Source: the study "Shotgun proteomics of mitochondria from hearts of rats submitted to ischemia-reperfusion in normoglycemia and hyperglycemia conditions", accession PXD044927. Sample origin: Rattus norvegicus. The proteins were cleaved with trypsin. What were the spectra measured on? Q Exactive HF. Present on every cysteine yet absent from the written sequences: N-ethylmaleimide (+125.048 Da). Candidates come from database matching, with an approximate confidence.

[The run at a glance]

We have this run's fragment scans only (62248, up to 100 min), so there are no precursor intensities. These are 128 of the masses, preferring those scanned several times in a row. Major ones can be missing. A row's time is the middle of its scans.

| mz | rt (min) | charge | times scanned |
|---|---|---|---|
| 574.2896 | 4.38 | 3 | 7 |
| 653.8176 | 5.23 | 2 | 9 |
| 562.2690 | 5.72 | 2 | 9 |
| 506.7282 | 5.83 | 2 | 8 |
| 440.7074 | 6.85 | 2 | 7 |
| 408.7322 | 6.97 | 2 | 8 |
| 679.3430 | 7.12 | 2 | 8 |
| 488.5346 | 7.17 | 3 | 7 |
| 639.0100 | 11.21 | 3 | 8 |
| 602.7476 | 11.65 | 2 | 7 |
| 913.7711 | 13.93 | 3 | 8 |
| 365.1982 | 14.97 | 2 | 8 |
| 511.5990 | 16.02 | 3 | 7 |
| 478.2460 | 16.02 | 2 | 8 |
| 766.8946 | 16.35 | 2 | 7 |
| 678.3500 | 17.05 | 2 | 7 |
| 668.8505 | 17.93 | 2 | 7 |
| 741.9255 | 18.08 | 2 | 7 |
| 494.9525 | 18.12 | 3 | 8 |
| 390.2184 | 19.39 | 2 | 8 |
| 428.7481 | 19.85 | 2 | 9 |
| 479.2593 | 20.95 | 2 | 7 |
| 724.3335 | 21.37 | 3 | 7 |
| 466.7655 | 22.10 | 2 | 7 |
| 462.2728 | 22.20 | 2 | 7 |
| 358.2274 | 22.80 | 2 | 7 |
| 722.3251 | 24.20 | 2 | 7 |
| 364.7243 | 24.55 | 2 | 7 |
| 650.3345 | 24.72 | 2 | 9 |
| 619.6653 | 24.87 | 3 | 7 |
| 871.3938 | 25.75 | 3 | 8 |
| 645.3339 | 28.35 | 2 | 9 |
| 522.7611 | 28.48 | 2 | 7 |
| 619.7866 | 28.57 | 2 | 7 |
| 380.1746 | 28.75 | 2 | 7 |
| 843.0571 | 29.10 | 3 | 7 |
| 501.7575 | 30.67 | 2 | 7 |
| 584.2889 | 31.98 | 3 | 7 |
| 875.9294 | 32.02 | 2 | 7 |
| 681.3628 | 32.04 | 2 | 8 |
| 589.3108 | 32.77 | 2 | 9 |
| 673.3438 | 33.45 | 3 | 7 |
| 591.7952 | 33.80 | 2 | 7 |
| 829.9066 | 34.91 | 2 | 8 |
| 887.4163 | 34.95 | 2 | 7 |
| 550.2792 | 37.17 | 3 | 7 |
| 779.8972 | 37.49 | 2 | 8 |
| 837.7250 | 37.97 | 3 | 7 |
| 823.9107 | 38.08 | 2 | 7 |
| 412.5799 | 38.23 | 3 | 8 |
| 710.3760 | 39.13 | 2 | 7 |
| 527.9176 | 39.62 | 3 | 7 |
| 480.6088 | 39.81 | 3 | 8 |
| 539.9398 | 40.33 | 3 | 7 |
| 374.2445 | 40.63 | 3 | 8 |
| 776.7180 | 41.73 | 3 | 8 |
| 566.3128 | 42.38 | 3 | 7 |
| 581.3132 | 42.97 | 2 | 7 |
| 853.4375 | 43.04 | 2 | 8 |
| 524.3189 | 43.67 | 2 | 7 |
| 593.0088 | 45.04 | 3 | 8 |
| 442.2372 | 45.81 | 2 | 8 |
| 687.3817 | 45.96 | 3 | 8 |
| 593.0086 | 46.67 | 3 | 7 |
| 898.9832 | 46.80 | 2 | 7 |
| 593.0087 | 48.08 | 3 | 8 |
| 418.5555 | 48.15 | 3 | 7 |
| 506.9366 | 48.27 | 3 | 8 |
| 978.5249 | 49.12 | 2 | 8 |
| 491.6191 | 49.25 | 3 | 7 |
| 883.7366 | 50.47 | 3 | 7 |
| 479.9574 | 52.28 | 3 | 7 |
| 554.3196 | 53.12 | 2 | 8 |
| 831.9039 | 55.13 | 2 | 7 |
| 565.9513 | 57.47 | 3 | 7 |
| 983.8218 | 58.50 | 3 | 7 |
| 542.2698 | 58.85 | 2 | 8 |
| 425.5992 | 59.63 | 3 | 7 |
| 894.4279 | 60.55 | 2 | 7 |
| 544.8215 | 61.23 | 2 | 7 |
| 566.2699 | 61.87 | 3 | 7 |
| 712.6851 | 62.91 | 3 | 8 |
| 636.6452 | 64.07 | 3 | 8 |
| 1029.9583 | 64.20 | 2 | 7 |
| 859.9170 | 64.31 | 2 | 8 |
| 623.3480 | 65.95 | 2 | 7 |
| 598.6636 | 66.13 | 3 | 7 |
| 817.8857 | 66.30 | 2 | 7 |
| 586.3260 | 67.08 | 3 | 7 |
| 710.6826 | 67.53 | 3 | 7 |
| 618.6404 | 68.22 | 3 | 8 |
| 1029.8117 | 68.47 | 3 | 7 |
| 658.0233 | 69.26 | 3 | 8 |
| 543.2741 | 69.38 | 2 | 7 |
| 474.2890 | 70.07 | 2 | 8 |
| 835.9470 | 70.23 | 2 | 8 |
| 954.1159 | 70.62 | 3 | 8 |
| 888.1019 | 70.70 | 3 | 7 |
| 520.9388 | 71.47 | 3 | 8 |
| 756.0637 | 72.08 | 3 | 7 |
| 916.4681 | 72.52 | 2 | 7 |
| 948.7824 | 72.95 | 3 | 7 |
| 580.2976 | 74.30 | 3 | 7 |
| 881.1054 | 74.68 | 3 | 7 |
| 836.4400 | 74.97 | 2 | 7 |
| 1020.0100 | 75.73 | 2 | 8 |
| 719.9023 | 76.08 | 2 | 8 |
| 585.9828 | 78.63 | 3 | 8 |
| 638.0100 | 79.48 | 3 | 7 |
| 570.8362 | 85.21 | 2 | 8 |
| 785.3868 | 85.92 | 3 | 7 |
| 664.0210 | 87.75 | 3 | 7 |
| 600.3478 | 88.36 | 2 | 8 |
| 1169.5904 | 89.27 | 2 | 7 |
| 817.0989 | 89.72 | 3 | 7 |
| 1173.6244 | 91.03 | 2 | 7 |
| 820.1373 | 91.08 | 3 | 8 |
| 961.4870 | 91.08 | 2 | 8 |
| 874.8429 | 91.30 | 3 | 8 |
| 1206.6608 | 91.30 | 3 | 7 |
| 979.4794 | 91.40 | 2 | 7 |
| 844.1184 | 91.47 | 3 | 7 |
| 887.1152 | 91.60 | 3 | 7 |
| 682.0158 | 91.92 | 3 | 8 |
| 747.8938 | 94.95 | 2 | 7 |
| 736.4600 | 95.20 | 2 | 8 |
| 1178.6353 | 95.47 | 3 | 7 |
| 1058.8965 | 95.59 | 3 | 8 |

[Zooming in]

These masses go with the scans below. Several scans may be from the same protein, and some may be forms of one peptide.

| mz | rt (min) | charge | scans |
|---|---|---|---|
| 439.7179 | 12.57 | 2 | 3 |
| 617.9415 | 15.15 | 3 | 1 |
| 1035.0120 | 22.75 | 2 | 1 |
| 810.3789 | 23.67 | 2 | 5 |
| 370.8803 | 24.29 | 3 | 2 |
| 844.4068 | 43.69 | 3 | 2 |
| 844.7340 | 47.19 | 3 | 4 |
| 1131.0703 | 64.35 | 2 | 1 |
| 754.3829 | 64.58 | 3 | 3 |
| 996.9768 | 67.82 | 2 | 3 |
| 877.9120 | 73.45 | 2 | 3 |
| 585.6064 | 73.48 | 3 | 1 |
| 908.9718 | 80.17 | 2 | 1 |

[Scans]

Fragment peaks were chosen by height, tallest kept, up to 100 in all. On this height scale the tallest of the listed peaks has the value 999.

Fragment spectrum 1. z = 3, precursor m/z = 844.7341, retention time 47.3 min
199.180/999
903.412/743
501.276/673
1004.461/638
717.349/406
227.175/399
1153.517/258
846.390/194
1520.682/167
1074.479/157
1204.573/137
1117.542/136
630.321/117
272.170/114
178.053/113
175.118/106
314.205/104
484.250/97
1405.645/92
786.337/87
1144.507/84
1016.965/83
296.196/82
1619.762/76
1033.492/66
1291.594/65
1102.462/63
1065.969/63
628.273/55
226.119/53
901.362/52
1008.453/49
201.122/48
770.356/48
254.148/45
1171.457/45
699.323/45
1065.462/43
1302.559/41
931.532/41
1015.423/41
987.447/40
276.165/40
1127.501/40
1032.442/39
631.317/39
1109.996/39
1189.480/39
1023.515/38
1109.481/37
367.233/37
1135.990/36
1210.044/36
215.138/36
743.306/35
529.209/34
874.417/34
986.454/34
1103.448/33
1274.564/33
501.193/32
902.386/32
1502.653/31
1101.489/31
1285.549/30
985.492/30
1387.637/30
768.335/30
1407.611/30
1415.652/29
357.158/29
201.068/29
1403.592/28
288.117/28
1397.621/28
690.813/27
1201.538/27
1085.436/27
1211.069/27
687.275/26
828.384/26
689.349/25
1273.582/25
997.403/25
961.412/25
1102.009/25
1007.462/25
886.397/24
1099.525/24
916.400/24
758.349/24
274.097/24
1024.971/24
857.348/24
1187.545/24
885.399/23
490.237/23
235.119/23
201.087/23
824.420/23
Fragment ions:
175.12,y1
199.18,a2
201.12,internal IS
215.14,internal LT
226.12,internal PQ
227.18,b2
276.17,y2
288.12,internal TGE
296.20,b3-H2O
314.21,b3
357.16,internal CK
367.23,b4-H2O
484.25,y4-NH3
501.28,y4
529.21,internal N(+0.98)GCK
630.32,y5
699.32,b13-H2O^2
717.35,y6
828.38,y7-H2O
846.39,y7
874.42,y16^2
885.40,y8-H2O
886.40,y8-NH3
903.41,y8
986.45,y9-H2O
987.45,y9-NH3
1004.46,y9
1007.46,b19-H2O^2
1008.45,y18-NH3^2
1016.97,y18^2
1065.46,y19-H2O^2
1065.97,y19-NH3^2
1074.48,y19^2
1099.53,y10-H2O
1101.49,y20-NH3^2
1110.00,y20^2
1117.54,y10
1144.51,y21-H2O^2
1153.52,y21^2
1187.55,y11-NH3
1201.54,y22-NH3^2
1204.57,y11
1210.04,y22^2
1273.58,y12-H2O
1274.56,y12-NH3
1291.59,y12
1387.64,y13-H2O
1397.62,b13-H2O
1405.65,y13
1415.65,b13
1502.65,y14-H2O
1520.68,y14
1619.76,y15
Best candidate: IISAN(+0.98)GCKVDNSSLTGESEPQTR
Probability: 99%
From: Sodium/potassium-transporting ATPase subunit alpha-1 (Atp1a1, P06685)

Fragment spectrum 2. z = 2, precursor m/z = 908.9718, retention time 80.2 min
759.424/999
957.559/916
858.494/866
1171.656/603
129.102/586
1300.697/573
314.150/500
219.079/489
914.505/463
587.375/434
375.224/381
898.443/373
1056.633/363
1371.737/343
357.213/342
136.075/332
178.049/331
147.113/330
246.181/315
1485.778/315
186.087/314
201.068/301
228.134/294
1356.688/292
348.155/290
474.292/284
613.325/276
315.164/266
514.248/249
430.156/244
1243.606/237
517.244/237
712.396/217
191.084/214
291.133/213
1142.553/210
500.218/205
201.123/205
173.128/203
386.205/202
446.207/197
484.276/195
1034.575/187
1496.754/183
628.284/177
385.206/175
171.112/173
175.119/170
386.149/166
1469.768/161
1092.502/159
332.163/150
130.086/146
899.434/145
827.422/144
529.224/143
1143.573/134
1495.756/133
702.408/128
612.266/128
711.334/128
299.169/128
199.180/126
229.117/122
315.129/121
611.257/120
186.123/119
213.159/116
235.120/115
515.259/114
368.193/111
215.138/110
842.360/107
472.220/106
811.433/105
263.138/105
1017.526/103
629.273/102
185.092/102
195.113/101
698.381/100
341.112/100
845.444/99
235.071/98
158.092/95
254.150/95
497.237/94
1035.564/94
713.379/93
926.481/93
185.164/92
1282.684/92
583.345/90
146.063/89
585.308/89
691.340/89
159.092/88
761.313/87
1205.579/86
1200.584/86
Fragment ions:
129.10,y1-H2O
130.09,y1-NH3
147.11,y1
158.09,internal NA-CO
173.13,internal SI-CO
185.16,internal LV-CO
186.09,internal NA
191.08,a2
201.07,b2-H2O
201.12,internal SI
213.16,internal LV
219.08,b2
228.13,internal IN
229.12,internal DL
246.18,y2
299.17,internal INA
314.15,b3-H2O
315.13,internal NAE
315.16,internal SIN
332.16,b3
357.21,y3-H2O
375.22,y3
385.21,internal VGDL
386.21,internal SINA
430.16,internal NAED
446.21,b4
474.29,y4
500.22,b5-NH3
517.24,b5
587.38,y5
702.41,y6
759.42,y7
761.31,b7
858.49,y8
957.56,y9
1056.63,y10
1171.66,y11
1282.68,y12-H2O
1300.70,y12
1371.74,y13
1485.78,y14
Best candidate: MSINAEDVVVGDLVEVK
Probability: 99%
From: Sodium/potassium-transporting ATPase subunit alpha-1 (Atp1a1, P06685)

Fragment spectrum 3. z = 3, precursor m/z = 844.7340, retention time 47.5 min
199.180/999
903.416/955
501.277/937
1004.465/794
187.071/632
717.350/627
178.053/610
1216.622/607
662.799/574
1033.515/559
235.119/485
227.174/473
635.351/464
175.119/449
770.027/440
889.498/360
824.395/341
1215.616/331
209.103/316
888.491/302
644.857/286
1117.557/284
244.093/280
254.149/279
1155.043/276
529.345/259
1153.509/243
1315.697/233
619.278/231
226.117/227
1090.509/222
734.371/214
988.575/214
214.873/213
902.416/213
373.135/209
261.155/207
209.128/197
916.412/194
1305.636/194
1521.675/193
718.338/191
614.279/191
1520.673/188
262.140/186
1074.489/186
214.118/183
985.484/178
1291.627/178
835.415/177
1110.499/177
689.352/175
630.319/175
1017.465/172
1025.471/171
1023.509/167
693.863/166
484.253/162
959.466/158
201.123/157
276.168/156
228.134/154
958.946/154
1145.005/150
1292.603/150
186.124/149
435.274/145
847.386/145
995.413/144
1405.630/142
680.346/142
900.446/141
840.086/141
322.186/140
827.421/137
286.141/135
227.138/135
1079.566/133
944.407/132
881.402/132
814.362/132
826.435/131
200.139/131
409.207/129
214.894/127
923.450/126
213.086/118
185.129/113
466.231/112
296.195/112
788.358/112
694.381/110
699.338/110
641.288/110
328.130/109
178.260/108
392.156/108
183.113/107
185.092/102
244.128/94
Same precursor as scan 1 and at about the same time. A modification may sit on another residue here, which would move the fragments between the two sites. Shared peaks include that scan's y4, y5, y6, y8, y9, y10, y19^2 and y21^2.
Fragment ions:
175.12,y1
199.18,a2
227.17,b2
276.17,y2
296.20,b3-H2O
484.25,y4-NH3
501.28,y4
630.32,y5
699.34,y6-H2O
717.35,y6
903.42,y8
1004.47,y9
1017.47,y18^2
1074.49,y19^2
1117.56,y10
1145.01,y21-NH3^2
1153.51,y21^2
1291.63,y12
1521.68,y14
Best candidate: IISANGCKVDN(+0.98)SSLTGESEPQTR
Probability: 70%
Other candidates: IISAN(+0.98)GCKVDNSSLTGESEPQTR 25%
The fragments leave the site open.
From: Sodium/potassium-transporting ATPase subunit alpha-1 (Atp1a1, P06685)

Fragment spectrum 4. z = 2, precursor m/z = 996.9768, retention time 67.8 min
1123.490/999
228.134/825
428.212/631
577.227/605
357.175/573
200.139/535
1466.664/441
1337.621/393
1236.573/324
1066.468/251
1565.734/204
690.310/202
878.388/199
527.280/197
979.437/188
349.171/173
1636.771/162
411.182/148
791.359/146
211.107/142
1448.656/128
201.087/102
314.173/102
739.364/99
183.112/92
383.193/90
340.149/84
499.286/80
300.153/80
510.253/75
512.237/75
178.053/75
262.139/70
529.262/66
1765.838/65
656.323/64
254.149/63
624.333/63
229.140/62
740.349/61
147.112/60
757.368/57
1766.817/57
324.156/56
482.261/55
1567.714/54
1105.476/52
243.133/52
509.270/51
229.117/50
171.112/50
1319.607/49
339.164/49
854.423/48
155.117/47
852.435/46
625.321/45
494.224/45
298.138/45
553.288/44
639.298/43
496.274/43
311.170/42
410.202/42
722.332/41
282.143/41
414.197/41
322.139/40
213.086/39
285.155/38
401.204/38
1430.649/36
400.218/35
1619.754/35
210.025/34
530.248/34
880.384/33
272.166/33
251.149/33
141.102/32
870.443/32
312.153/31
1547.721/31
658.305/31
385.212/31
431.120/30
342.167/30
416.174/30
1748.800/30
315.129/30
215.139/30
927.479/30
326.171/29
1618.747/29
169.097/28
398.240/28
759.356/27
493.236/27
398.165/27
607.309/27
Fragment ions:
147.11,y1
171.11,internal AV
200.14,a2
201.09,internal EA
211.11,b2-NH3
215.14,internal TL
228.13,b2
229.12,internal VE
229.14,b2+i
243.13,internal LE
262.14,y2
282.14,internal EAV-H2O
300.15,internal EAV
339.16,b3-H2O
340.15,b3-NH3
349.17,y3
357.18,b3
400.22,a4
401.20,internal AVET
410.20,b4-H2O
411.18,b4-NH3
428.21,b4
431.12,internal CSD
499.29,a5
509.27,b5-H2O
510.25,b5-NH3
527.28,b5
577.23,y4
639.30,b6-NH3
656.32,b6
690.31,y5
739.36,b7-H2O
740.35,b7-NH3
757.37,b7
791.36,y6
852.44,b8-H2O
878.39,y7
927.48,b9
979.44,y8
1066.47,y9
1105.48,y10-H2O
1123.49,y10
1236.57,y11
1319.61,y12-H2O
1337.62,y12
1448.66,y13-H2O
1466.66,y13
1547.72,y14-H2O
1565.73,y14
1618.75,y15-H2O
1619.75,y15-NH3
1636.77,y15
Best candidate: NLEAVETLGSTSTICSDK
Probability: 99%
From: Sodium/potassium-transporting ATPase subunit alpha-1 (Atp1a1, P06685) (or a close relative)

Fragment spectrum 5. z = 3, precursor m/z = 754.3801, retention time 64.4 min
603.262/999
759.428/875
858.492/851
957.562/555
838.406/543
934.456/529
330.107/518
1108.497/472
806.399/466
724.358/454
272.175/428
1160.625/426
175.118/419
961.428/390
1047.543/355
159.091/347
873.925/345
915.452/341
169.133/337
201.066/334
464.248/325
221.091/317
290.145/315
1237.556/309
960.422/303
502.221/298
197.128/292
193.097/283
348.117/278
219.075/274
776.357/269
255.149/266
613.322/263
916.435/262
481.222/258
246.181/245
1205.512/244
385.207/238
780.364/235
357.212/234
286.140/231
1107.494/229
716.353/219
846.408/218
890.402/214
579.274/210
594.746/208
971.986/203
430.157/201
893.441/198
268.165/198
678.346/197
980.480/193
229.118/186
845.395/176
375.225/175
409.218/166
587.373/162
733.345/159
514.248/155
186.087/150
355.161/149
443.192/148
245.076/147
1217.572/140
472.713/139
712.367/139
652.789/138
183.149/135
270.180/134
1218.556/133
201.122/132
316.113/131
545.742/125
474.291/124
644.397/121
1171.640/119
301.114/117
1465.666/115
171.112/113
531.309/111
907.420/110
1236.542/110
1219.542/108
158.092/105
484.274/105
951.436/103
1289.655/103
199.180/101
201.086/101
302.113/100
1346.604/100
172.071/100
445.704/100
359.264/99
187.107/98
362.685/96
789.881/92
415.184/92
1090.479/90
Relative to scan 2, this peptide measures about 444.19 Da heavier. The peaks in common include scan 2's y2, y3, y4, y5, y7, y8, y9 and y11. Shifted by that mass: scan 2's b3 to 776.36 (b7 here), b4 to 890.40 (b8 here), b5 to 961.43 (b9 here), b7 to 1205.51 (b11 here).
Fragment ions:
172.07,b2
246.18,y2
286.14,internal GDL
301.11,b3
316.11,internal AED
357.21,y3-H2O
375.23,y3
385.21,internal VGDL
415.18,internal AEDV
430.16,internal NAED
445.70,b8^2
472.71,b9-NH3^2
474.29,y4
481.22,b9^2
545.74,b10^2
587.37,y5
594.75,b11-NH3^2
603.26,b11^2
652.79,b12^2
759.43,y7
776.36,b7
780.36,b15^2
858.49,y8
890.40,b8
957.56,y9
961.43,b9
1090.48,b10
1171.64,y11
1205.51,b11
Best candidate: NGEKM(+15.99)SINAEDVVVGDLVEVK
Probability: 99%
From: Sodium/potassium-transporting ATPase subunit alpha-1 (Atp1a1, P06685)
Probably co-isolated: LGVEFDEITPDDR/2 at m/z 753.36, with b2 171.11, y1 175.12, b3 270.18, y2 290.15, y4 502.22, y6 716.35, y7 845.40, y8 960.42, y9 1107.49, y10 1236.54

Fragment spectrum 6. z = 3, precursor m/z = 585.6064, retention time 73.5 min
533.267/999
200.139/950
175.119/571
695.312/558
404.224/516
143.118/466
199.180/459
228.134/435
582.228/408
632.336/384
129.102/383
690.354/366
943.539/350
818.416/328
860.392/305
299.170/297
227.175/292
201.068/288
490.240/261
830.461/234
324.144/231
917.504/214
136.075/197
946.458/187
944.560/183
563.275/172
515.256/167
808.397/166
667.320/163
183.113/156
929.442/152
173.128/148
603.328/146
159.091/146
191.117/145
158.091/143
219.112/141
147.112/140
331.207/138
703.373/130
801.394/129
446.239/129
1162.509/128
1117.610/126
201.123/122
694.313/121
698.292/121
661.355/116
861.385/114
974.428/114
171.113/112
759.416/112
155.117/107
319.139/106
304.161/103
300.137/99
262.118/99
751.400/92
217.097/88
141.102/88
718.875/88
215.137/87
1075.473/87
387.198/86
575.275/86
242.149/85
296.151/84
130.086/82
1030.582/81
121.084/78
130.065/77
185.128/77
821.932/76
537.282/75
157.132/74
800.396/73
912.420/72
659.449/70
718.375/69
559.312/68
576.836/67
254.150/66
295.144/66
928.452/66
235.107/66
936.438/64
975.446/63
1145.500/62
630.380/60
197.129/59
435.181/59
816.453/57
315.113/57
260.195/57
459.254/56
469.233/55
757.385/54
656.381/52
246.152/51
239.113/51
Fragment ions:
158.09,y1-NH3
175.12,y1
200.14,a2
228.13,b2
246.15,y2
299.17,b3
387.20,y4-NH3
404.22,y4
446.24,b4
515.26,y5-H2O
533.27,y5
632.34,y6
860.39,y7
974.43,y8
1075.47,y9
1145.50,y10-NH3
1162.51,y10
Best candidate: NIAFFSTNCVEGTAR
Probability: 90%
From: Sodium/potassium-transporting ATPase subunit alpha-1 (Atp1a1, P06685)
Probably co-isolated: GIFNGFSITLKEDGVR/3 at m/z 584.98, with b2 171.11, y3 331.21, y5 575.28, y6 703.37, y7 816.45, y8 917.50, y9 1030.58, y10 1117.61

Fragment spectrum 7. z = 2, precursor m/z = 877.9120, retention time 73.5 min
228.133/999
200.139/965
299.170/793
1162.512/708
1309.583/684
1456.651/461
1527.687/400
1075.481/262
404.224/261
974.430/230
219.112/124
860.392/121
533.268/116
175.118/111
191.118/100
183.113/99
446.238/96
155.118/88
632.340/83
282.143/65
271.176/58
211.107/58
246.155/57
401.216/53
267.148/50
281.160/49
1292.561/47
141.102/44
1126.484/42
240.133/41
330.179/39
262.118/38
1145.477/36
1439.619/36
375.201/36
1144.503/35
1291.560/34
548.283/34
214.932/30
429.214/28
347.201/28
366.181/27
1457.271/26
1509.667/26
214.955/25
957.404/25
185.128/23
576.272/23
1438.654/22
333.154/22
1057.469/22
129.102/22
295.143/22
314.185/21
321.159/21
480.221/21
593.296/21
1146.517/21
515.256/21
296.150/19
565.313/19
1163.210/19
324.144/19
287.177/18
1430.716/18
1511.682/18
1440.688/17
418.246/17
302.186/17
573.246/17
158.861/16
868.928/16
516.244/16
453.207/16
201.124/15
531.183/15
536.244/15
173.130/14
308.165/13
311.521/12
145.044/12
The same neutral mass as scan 6, at another charge and at about the same time. The peaks in common include that scan's y2, y4, y5, y6, y7, y8, y9 and y10.
Fragment ions:
175.12,y1
185.13,internal IA
191.12,internal AF-CO
200.14,a2
211.11,b2-NH3
219.11,internal AF
228.13,b2
246.16,y2
267.15,internal FF-CO
271.18,a3
281.16,b3-H2O
282.14,b3-NH3
295.14,internal FF
299.17,b3
330.18,y3-NH3
347.20,y3
366.18,internal AFF
404.22,y4
418.25,a4
429.21,b4-NH3
446.24,b4
515.26,y5-H2O
516.24,y5-NH3
531.18,internal STNC
533.27,y5
573.25,y10-NH3^2
632.34,y6
860.39,y7
957.40,y8-NH3
974.43,y8
1057.47,y9-H2O
1075.48,y9
1144.50,y10-H2O
1145.48,y10-NH3
1162.51,y10
1291.56,y11-H2O
1292.56,y11-NH3
1309.58,y11
1439.62,y12-NH3
1456.65,y12
1509.67,b13
1527.69,y13
Best candidate: NIAFFSTNCVEGTAR
Probability: 99%
From: Sodium/potassium-transporting ATPase subunit alpha-1 (Atp1a1, P06685)

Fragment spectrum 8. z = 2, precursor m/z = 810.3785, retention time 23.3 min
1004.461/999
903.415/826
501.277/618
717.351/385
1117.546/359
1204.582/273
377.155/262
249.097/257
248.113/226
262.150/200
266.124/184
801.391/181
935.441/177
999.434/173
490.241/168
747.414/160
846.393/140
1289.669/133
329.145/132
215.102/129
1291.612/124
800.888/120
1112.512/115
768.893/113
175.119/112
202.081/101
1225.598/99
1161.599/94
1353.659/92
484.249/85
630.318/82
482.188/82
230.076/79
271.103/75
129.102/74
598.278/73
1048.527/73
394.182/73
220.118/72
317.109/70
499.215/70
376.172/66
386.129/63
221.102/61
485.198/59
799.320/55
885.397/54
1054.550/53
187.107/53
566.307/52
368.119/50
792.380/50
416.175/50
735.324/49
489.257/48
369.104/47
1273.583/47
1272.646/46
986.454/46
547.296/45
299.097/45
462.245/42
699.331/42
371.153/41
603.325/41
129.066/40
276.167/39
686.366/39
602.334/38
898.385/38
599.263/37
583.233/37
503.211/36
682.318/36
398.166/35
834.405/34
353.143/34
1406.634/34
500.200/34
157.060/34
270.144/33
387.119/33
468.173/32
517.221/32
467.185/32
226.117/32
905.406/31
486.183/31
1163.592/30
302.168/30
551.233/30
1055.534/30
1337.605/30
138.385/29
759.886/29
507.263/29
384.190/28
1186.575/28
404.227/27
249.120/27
Against scan 1, the neutral mass is about 912.44 Da lighter. Shared peaks include scan 1's y2, y4, y5, y7, y9, y10, y11 and y12. Moved by the same mass: that scan's b13 to 503.21 (b5 here).
Fragment ions:
175.12,y1
187.11,a2
202.08,internal NS
215.10,b2
226.12,internal PQ
230.08,internal DN
276.17,y2
299.10,internal DNS-H2O
317.11,internal DNS
329.15,b3
398.17,b4-H2O
404.23,y3
416.18,b4
484.25,y4-NH3
485.20,b5-H2O
486.18,b5-NH3
501.28,y4
503.21,b5
598.28,b6-H2O
599.26,b6-NH3
630.32,y5
699.33,b7-H2O
717.35,b7
846.39,y7
885.40,b9-H2O
903.42,b9
986.45,y9-H2O
1004.46,y9
1117.55,y10
1186.58,y11-H2O
1204.58,y11
1273.58,y12-H2O
1291.61,y12
Best candidate: VDNSSLTGESEPQTR
Probability: 99%
From: Sodium/potassium-transporting ATPase subunit alpha-1 (Atp1a1, P06685) (or a close relative)
Probably co-isolated: QHQLITVTM(+15.99)SSDSR/2 at m/z 809.90, with y2 262.15, b2 266.12, b3 394.18, b4 507.26, y7 799.32, y9 999.43, y12 1353.66

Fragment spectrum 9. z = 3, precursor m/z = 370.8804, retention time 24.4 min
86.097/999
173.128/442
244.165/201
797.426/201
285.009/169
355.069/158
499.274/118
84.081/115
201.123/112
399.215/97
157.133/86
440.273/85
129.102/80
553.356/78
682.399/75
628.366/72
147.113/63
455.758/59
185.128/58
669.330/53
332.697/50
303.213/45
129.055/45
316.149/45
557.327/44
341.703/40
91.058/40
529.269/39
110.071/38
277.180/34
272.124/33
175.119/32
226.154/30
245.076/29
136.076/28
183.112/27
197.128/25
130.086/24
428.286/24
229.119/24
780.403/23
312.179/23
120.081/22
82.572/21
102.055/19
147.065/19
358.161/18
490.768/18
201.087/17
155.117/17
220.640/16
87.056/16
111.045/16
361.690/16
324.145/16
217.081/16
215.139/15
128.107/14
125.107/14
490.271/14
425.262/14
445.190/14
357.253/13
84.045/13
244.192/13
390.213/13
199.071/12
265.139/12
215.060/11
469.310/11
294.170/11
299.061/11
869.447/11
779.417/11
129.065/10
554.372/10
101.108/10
Fragment ions:
84.05,imm E-H2O
84.08,imm K-NH3
86.10,imm L/I
101.11,imm K
102.06,imm E
110.07,imm H
129.10,y1-H2O
130.09,y1-NH3
147.11,y1
173.13,a2
183.11,b2-H2O
201.12,b2
217.08,internal DE-CO
220.64,y3^2
229.12,internal LD
245.08,internal DE
277.18,y4^2
303.21,y2
316.15,internal SLD
332.70,y5-H2O^2
341.70,y5^2
358.16,internal LDE
390.21,y6-H2O^2
399.22,y6^2
440.27,y3
445.19,internal SLDE
455.76,y7^2
490.27,y8-H2O^2
499.27,y8^2
553.36,y4
682.40,y5
779.42,y6-H2O
780.40,y6-NH3
797.43,y6
Best candidate: LSLDELHRK
Probability: 99%
From: Sodium/potassium-transporting ATPase subunit alpha-1 (Atp1a1, P06685)

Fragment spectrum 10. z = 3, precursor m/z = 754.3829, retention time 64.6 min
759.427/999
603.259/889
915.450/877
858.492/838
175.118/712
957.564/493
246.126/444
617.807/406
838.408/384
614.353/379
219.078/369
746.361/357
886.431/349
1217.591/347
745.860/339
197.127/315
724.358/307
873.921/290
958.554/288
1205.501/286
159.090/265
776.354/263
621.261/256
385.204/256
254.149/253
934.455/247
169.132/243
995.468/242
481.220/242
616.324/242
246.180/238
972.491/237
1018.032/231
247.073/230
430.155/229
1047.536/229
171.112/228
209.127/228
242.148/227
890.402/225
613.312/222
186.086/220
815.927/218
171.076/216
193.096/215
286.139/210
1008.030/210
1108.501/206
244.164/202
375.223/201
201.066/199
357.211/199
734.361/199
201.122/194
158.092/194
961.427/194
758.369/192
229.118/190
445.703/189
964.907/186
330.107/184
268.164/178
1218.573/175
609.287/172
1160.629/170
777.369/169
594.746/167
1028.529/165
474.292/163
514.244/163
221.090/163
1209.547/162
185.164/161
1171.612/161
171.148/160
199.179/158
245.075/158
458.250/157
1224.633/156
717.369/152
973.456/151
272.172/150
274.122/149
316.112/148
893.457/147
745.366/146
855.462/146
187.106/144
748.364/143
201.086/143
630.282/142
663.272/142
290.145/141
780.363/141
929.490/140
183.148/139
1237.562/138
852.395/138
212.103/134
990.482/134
Same precursor as scan 5 and at about the same time. Recurring here: scan 5's b11^2, b15^2, y2, y3, y4, y7, y8 and y9.
Fragment ions:
246.18,y2
286.14,internal GDL
316.11,internal AED
357.21,y3-H2O
375.22,y3
385.20,internal VGDL
430.16,internal NAED
445.70,b8^2
474.29,y4
481.22,b9^2
594.75,b11-NH3^2
603.26,b11^2
663.27,b6
748.36,a7
759.43,y7
776.35,b7
780.36,b15^2
858.49,y8
890.40,b8
957.56,y9
961.43,b9
972.49,y18-NH3^2
1205.50,b11
Best candidate: NGEKM(+15.99)SINAEDVVVGDLVEVK
Probability: 99%
From: Sodium/potassium-transporting ATPase subunit alpha-1 (Atp1a1, P06685)

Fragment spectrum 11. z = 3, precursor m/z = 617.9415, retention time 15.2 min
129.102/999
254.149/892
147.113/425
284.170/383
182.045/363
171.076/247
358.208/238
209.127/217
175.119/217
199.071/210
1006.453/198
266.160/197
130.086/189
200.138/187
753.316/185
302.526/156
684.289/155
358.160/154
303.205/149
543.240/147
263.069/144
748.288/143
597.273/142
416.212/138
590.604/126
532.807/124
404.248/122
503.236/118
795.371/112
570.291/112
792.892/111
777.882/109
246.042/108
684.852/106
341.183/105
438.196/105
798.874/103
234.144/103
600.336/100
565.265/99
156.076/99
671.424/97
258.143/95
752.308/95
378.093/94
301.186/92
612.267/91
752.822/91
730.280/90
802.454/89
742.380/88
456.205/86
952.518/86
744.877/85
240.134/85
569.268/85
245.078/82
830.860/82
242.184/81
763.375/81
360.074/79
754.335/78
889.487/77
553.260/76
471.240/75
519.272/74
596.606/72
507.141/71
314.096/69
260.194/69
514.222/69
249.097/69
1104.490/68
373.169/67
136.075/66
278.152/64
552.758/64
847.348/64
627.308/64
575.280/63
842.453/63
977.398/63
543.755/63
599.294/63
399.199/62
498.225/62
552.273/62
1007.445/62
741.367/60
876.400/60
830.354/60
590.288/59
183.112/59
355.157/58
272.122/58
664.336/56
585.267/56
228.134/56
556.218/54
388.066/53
Fragment ions:
129.10,y1-H2O
130.09,y1-NH3
147.11,y1
199.07,b2-CH4SO
249.10,y4-NH3^2
263.07,b2
266.16,y2-H2O
284.17,y2
314.10,b3-CH4SO
378.09,b3
399.20,y3
503.24,b8^2
507.14,b4
514.22,y4
543.76,b9-H2O^2
552.76,b9^2
553.26,b9^2+i
556.22,b5-CH4SO
596.61,p-CH4SO^3
612.27,p-NH3^3
664.34,y11-H2O^2
684.29,y6-CH4SO
730.28,y6-H2O
748.29,y6
763.38,y13-CH4SO^2
795.37,y13^2
847.35,y7
876.40,b7
1104.49,y9
Best candidate: DM(+15.99)DELKKEVSM(+15.99)DDHK
Probability: 99%
From: Sodium/potassium-transporting ATPase subunit alpha-1 (Atp1a1, P06685)

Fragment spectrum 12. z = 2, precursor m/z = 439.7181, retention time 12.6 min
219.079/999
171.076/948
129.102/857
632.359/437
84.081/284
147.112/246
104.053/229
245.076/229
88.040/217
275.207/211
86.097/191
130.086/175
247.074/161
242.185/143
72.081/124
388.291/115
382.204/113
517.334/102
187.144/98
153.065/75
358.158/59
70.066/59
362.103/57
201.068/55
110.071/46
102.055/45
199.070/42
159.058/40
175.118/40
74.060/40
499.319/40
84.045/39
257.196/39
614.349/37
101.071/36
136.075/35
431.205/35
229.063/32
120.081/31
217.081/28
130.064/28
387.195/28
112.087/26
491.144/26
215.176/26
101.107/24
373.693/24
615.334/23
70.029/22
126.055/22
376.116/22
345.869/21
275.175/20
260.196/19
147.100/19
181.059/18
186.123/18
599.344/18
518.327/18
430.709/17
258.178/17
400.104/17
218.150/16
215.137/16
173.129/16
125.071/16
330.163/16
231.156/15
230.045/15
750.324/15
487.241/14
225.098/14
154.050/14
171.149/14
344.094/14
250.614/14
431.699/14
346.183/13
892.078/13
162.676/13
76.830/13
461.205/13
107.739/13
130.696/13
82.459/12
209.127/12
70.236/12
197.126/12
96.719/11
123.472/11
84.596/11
Fragment ions:
84.05,imm E-H2O
84.08,imm K-NH3
86.10,imm L/I
88.04,a1
101.11,imm K
102.06,imm E
104.05,imm M
129.10,y1-H2O
130.09,y1-NH3
147.11,y1
217.08,internal DE-CO
219.08,a2
229.06,b2-H2O
242.19,internal LK
245.08,internal DE
247.07,b2
257.20,y2-H2O
258.18,y2-NH3
275.21,y2
344.09,b3-H2O
358.16,internal DEL
362.10,b3
373.69,y6-NH3^2
376.12,internal MDE
382.20,y6^2
388.29,y3
430.71,p-H2O^2
431.21,p-NH3^2
491.14,b4
499.32,y4-H2O
517.33,y4
614.35,y5-H2O
615.33,y5-NH3
632.36,y5
Best candidate: DMDELKK
Probability: 99%
From: Sodium/potassium-transporting ATPase subunit alpha-1 (Atp1a1, P06685)

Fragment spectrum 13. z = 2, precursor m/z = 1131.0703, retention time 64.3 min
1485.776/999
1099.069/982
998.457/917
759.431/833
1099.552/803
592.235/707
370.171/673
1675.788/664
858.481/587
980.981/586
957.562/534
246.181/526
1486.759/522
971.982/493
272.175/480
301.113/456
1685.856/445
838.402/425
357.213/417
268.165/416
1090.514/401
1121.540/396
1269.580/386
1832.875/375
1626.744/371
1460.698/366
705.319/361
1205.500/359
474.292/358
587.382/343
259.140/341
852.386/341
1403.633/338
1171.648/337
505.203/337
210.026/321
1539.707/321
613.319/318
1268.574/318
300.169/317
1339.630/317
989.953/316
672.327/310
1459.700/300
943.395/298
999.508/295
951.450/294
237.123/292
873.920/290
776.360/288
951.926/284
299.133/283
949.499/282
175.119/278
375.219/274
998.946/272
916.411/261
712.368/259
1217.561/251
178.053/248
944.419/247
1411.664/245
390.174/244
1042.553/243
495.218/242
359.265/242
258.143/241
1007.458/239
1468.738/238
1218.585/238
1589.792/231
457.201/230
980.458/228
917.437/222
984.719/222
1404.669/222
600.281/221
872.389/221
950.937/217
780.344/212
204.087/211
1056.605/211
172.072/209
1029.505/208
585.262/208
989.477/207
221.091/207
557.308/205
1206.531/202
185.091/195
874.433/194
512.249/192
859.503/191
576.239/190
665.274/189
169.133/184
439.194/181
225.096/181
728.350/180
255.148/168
The same neutral mass as scan 10, at another charge and at about the same time. Recurring here: scan 10's b7, b11, y2, y3, y4, y7, y8 and y9.
Fragment ions:
172.07,b2
246.18,y2
301.11,b3
357.21,y3-H2O
375.22,y3
474.29,y4
576.24,b5
587.38,y5
759.43,y7
776.36,b7
858.48,y8
872.39,b8-H2O
944.42,b9-NH3
957.56,y9
1099.07,p-CH4SO^2
1171.65,y11
1205.50,b11
1403.63,b13
1468.74,y14-NH3
1485.78,y14
Best candidate: NGEKM(+15.99)SINAEDVVVGDLVEVK
Probability: 99%
From: Sodium/potassium-transporting ATPase subunit alpha-1 (Atp1a1, P06685)

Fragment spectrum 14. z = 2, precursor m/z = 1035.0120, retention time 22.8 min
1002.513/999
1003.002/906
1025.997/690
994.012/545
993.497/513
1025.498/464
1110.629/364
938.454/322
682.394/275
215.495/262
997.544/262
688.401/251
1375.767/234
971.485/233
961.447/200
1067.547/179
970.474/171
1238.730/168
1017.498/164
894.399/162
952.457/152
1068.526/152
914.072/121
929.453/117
Fragment ions:
682.39,y5
688.40,y11^2
894.40,b8-CH4SO
952.46,b16-H2O^2
961.45,b16^2
997.54,y8
1002.51,p-CH4SO^2
1025.50,p-H2O^2
1026.00,p-NH3^2
1110.63,y9
1238.73,y10
1375.77,y11
Best candidate: EVSM(+15.99)DDHKLSLDELHRK via the M+1 peak
Probability: 90%
From: Sodium/potassium-transporting ATPase subunit alpha-1 (Atp1a1, P06685)

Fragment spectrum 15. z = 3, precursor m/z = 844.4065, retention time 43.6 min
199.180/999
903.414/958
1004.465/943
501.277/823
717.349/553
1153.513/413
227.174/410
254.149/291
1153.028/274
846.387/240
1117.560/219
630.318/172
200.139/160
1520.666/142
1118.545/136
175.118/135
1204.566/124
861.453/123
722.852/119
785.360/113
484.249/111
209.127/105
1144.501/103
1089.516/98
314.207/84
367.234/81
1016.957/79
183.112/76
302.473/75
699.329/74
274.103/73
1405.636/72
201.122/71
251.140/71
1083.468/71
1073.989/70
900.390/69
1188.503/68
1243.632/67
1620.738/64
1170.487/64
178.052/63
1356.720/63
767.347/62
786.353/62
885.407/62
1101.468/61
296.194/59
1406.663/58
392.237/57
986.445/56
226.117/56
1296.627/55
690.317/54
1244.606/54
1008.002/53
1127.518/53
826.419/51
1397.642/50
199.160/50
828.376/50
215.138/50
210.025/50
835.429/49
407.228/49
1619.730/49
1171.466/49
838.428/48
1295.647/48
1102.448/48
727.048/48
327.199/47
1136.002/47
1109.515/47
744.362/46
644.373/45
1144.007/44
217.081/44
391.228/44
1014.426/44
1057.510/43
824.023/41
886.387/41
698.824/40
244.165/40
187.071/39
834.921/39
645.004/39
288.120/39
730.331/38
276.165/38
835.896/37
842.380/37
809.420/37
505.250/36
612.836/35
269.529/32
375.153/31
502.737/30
Compared with scan 1, the neutral mass is about 0.98 Da lighter. The peaks in common include scan 1's y8, y9, y10, y11, y13, y14, y15 and y18^2. Moved by the same mass, divided by the ion's charge: scan 1's y19^2 to 1073.99, y20^2 to 1109.52, y21^2 to 1153.03.
Fragment ions:
175.12,y1
183.11,internal IS-H2O
187.07,internal GE
199.18,a2
201.12,internal IS
215.14,internal LT
217.08,internal ES
226.12,internal PQ
227.17,b2
251.14,y4^2
274.10,internal GES
276.17,y2
288.12,internal TGE
296.19,b3-H2O
314.21,b3
367.23,b4-H2O
484.25,y4-NH3
501.28,y4
502.74,y9^2
630.32,y5
698.82,b13-H2O^2
699.33,y6-H2O
717.35,y6
767.35,b7-NH3
828.38,y7-H2O
846.39,y7
885.41,y8-H2O
886.39,y8-NH3
903.41,y8
986.45,y9-H2O
1004.47,y9
1016.96,y18^2
1073.99,y19^2
1109.52,y20^2
1117.56,y10
1144.01,y21-H2O^2
1144.50,y21-NH3^2
1153.03,y21^2
1204.57,y11
1397.64,b13-NH3
1405.64,y13
1520.67,y14
1619.73,y15
1620.74,y15+i
Best candidate: IISANGCKVDNSSLTGESEPQTR
Probability: 99%
From: Sodium/potassium-transporting ATPase subunit alpha-1 (Atp1a1, P06685)

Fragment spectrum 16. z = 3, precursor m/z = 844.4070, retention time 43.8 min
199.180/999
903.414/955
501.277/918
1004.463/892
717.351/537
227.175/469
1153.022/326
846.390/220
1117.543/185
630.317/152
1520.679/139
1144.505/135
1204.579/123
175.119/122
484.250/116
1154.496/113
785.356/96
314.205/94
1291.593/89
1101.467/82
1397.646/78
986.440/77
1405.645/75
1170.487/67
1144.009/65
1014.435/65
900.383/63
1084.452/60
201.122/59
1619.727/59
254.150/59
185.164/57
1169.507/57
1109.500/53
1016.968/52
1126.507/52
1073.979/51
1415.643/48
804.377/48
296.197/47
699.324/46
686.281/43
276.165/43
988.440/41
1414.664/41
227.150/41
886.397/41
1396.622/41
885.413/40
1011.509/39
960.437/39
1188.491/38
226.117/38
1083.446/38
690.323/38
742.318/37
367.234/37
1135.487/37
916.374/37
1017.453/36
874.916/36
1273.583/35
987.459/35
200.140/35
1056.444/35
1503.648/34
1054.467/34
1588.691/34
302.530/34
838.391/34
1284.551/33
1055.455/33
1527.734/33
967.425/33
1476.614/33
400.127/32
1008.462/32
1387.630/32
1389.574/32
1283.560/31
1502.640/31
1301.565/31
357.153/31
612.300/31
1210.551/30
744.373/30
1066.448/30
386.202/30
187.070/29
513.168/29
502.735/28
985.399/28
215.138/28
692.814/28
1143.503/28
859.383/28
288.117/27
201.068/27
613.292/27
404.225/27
Same precursor as scan 15 and at about the same time. Recurring here: that scan's y11, y13, y14, y15, y18^2, y19^2, y20^2 and y21^2.
Fragment ions:
175.12,y1
187.07,internal GE
199.18,a2
201.12,internal IS
215.14,internal LT
226.12,internal PQ
227.18,b2
276.17,y2
288.12,internal TGE
296.20,b3-H2O
314.21,b3
367.23,b4-H2O
386.20,internal ISAN
400.13,internal NGC
404.23,y3
484.25,y4-NH3
501.28,y4
502.74,y9^2
612.30,y5-H2O
613.29,y5-NH3
630.32,y5
699.32,b13-NH3^2
717.35,y6
838.39,p-H2O^3
846.39,y7
885.41,y8-H2O
886.40,y8-NH3
903.41,y8
986.44,y9-H2O
988.44,y17^2
1004.46,y9
1008.46,y18-NH3^2
1016.97,y18^2
1073.98,y19^2
1109.50,y20^2
1117.54,y10
1144.01,y21-H2O^2
1144.51,y21-NH3^2
1153.02,y21^2
1204.58,y11
1273.58,y12-H2O
1291.59,y12
1387.63,y13-H2O
1397.65,b13-NH3
1405.65,y13
1414.66,b13
1503.65,y14-NH3
1520.68,y14
1527.73,b14
1619.73,y15
Best candidate: IISANGCKVDNSSLTGESEPQTR
Probability: 99%
From: Sodium/potassium-transporting ATPase subunit alpha-1 (Atp1a1, P06685)

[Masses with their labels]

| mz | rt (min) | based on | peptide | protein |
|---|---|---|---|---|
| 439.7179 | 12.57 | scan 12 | DMDELKK | Atp1a1 |
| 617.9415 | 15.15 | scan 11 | DM(+15.99)DELKKEVSM(+15.99)DDHK | Atp1a1 |
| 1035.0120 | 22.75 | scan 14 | EVSM(+15.99)DDHKLSLDELHRK via the M+1 peak | Atp1a1 |
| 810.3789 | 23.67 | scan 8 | VDNSSLTGESEPQTR | Atp1a1 (or a close relative) |
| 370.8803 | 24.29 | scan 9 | LSLDELHRK | Atp1a1 |
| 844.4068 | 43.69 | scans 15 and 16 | IISANGCKVDNSSLTGESEPQTR | Atp1a1 |
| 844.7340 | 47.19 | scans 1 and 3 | IISAN(+0.98)GCKVDNSSLTGESEPQTR | Atp1a1 |
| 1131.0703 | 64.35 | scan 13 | NGEKM(+15.99)SINAEDVVVGDLVEVK | Atp1a1 |
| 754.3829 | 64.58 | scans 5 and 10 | NGEKM(+15.99)SINAEDVVVGDLVEVK | Atp1a1 |
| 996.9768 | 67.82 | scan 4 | NLEAVETLGSTSTICSDK | Atp1a1 (or a close relative) |
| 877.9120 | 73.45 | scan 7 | NIAFFSTNCVEGTAR | Atp1a1 |
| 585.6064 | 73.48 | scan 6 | NIAFFSTNCVEGTAR | Atp1a1 |
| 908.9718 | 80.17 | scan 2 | MSINAEDVVVGDLVEVK | Atp1a1 |

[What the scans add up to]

- Scans 1, 2, 3, 4, 5, 6, 7, 8, 9, 10, 11, 12, 13, 14, 15 and 16: 10 peptides of Sodium/potassium-transporting ATPase subunit alpha-1 (Atp1a1, P06685). These scans cover residues 31-54, 174-194, 205-227, 241-255 and 360-377 of its 1023 residues. 2 of the peptides could also come from a close relative.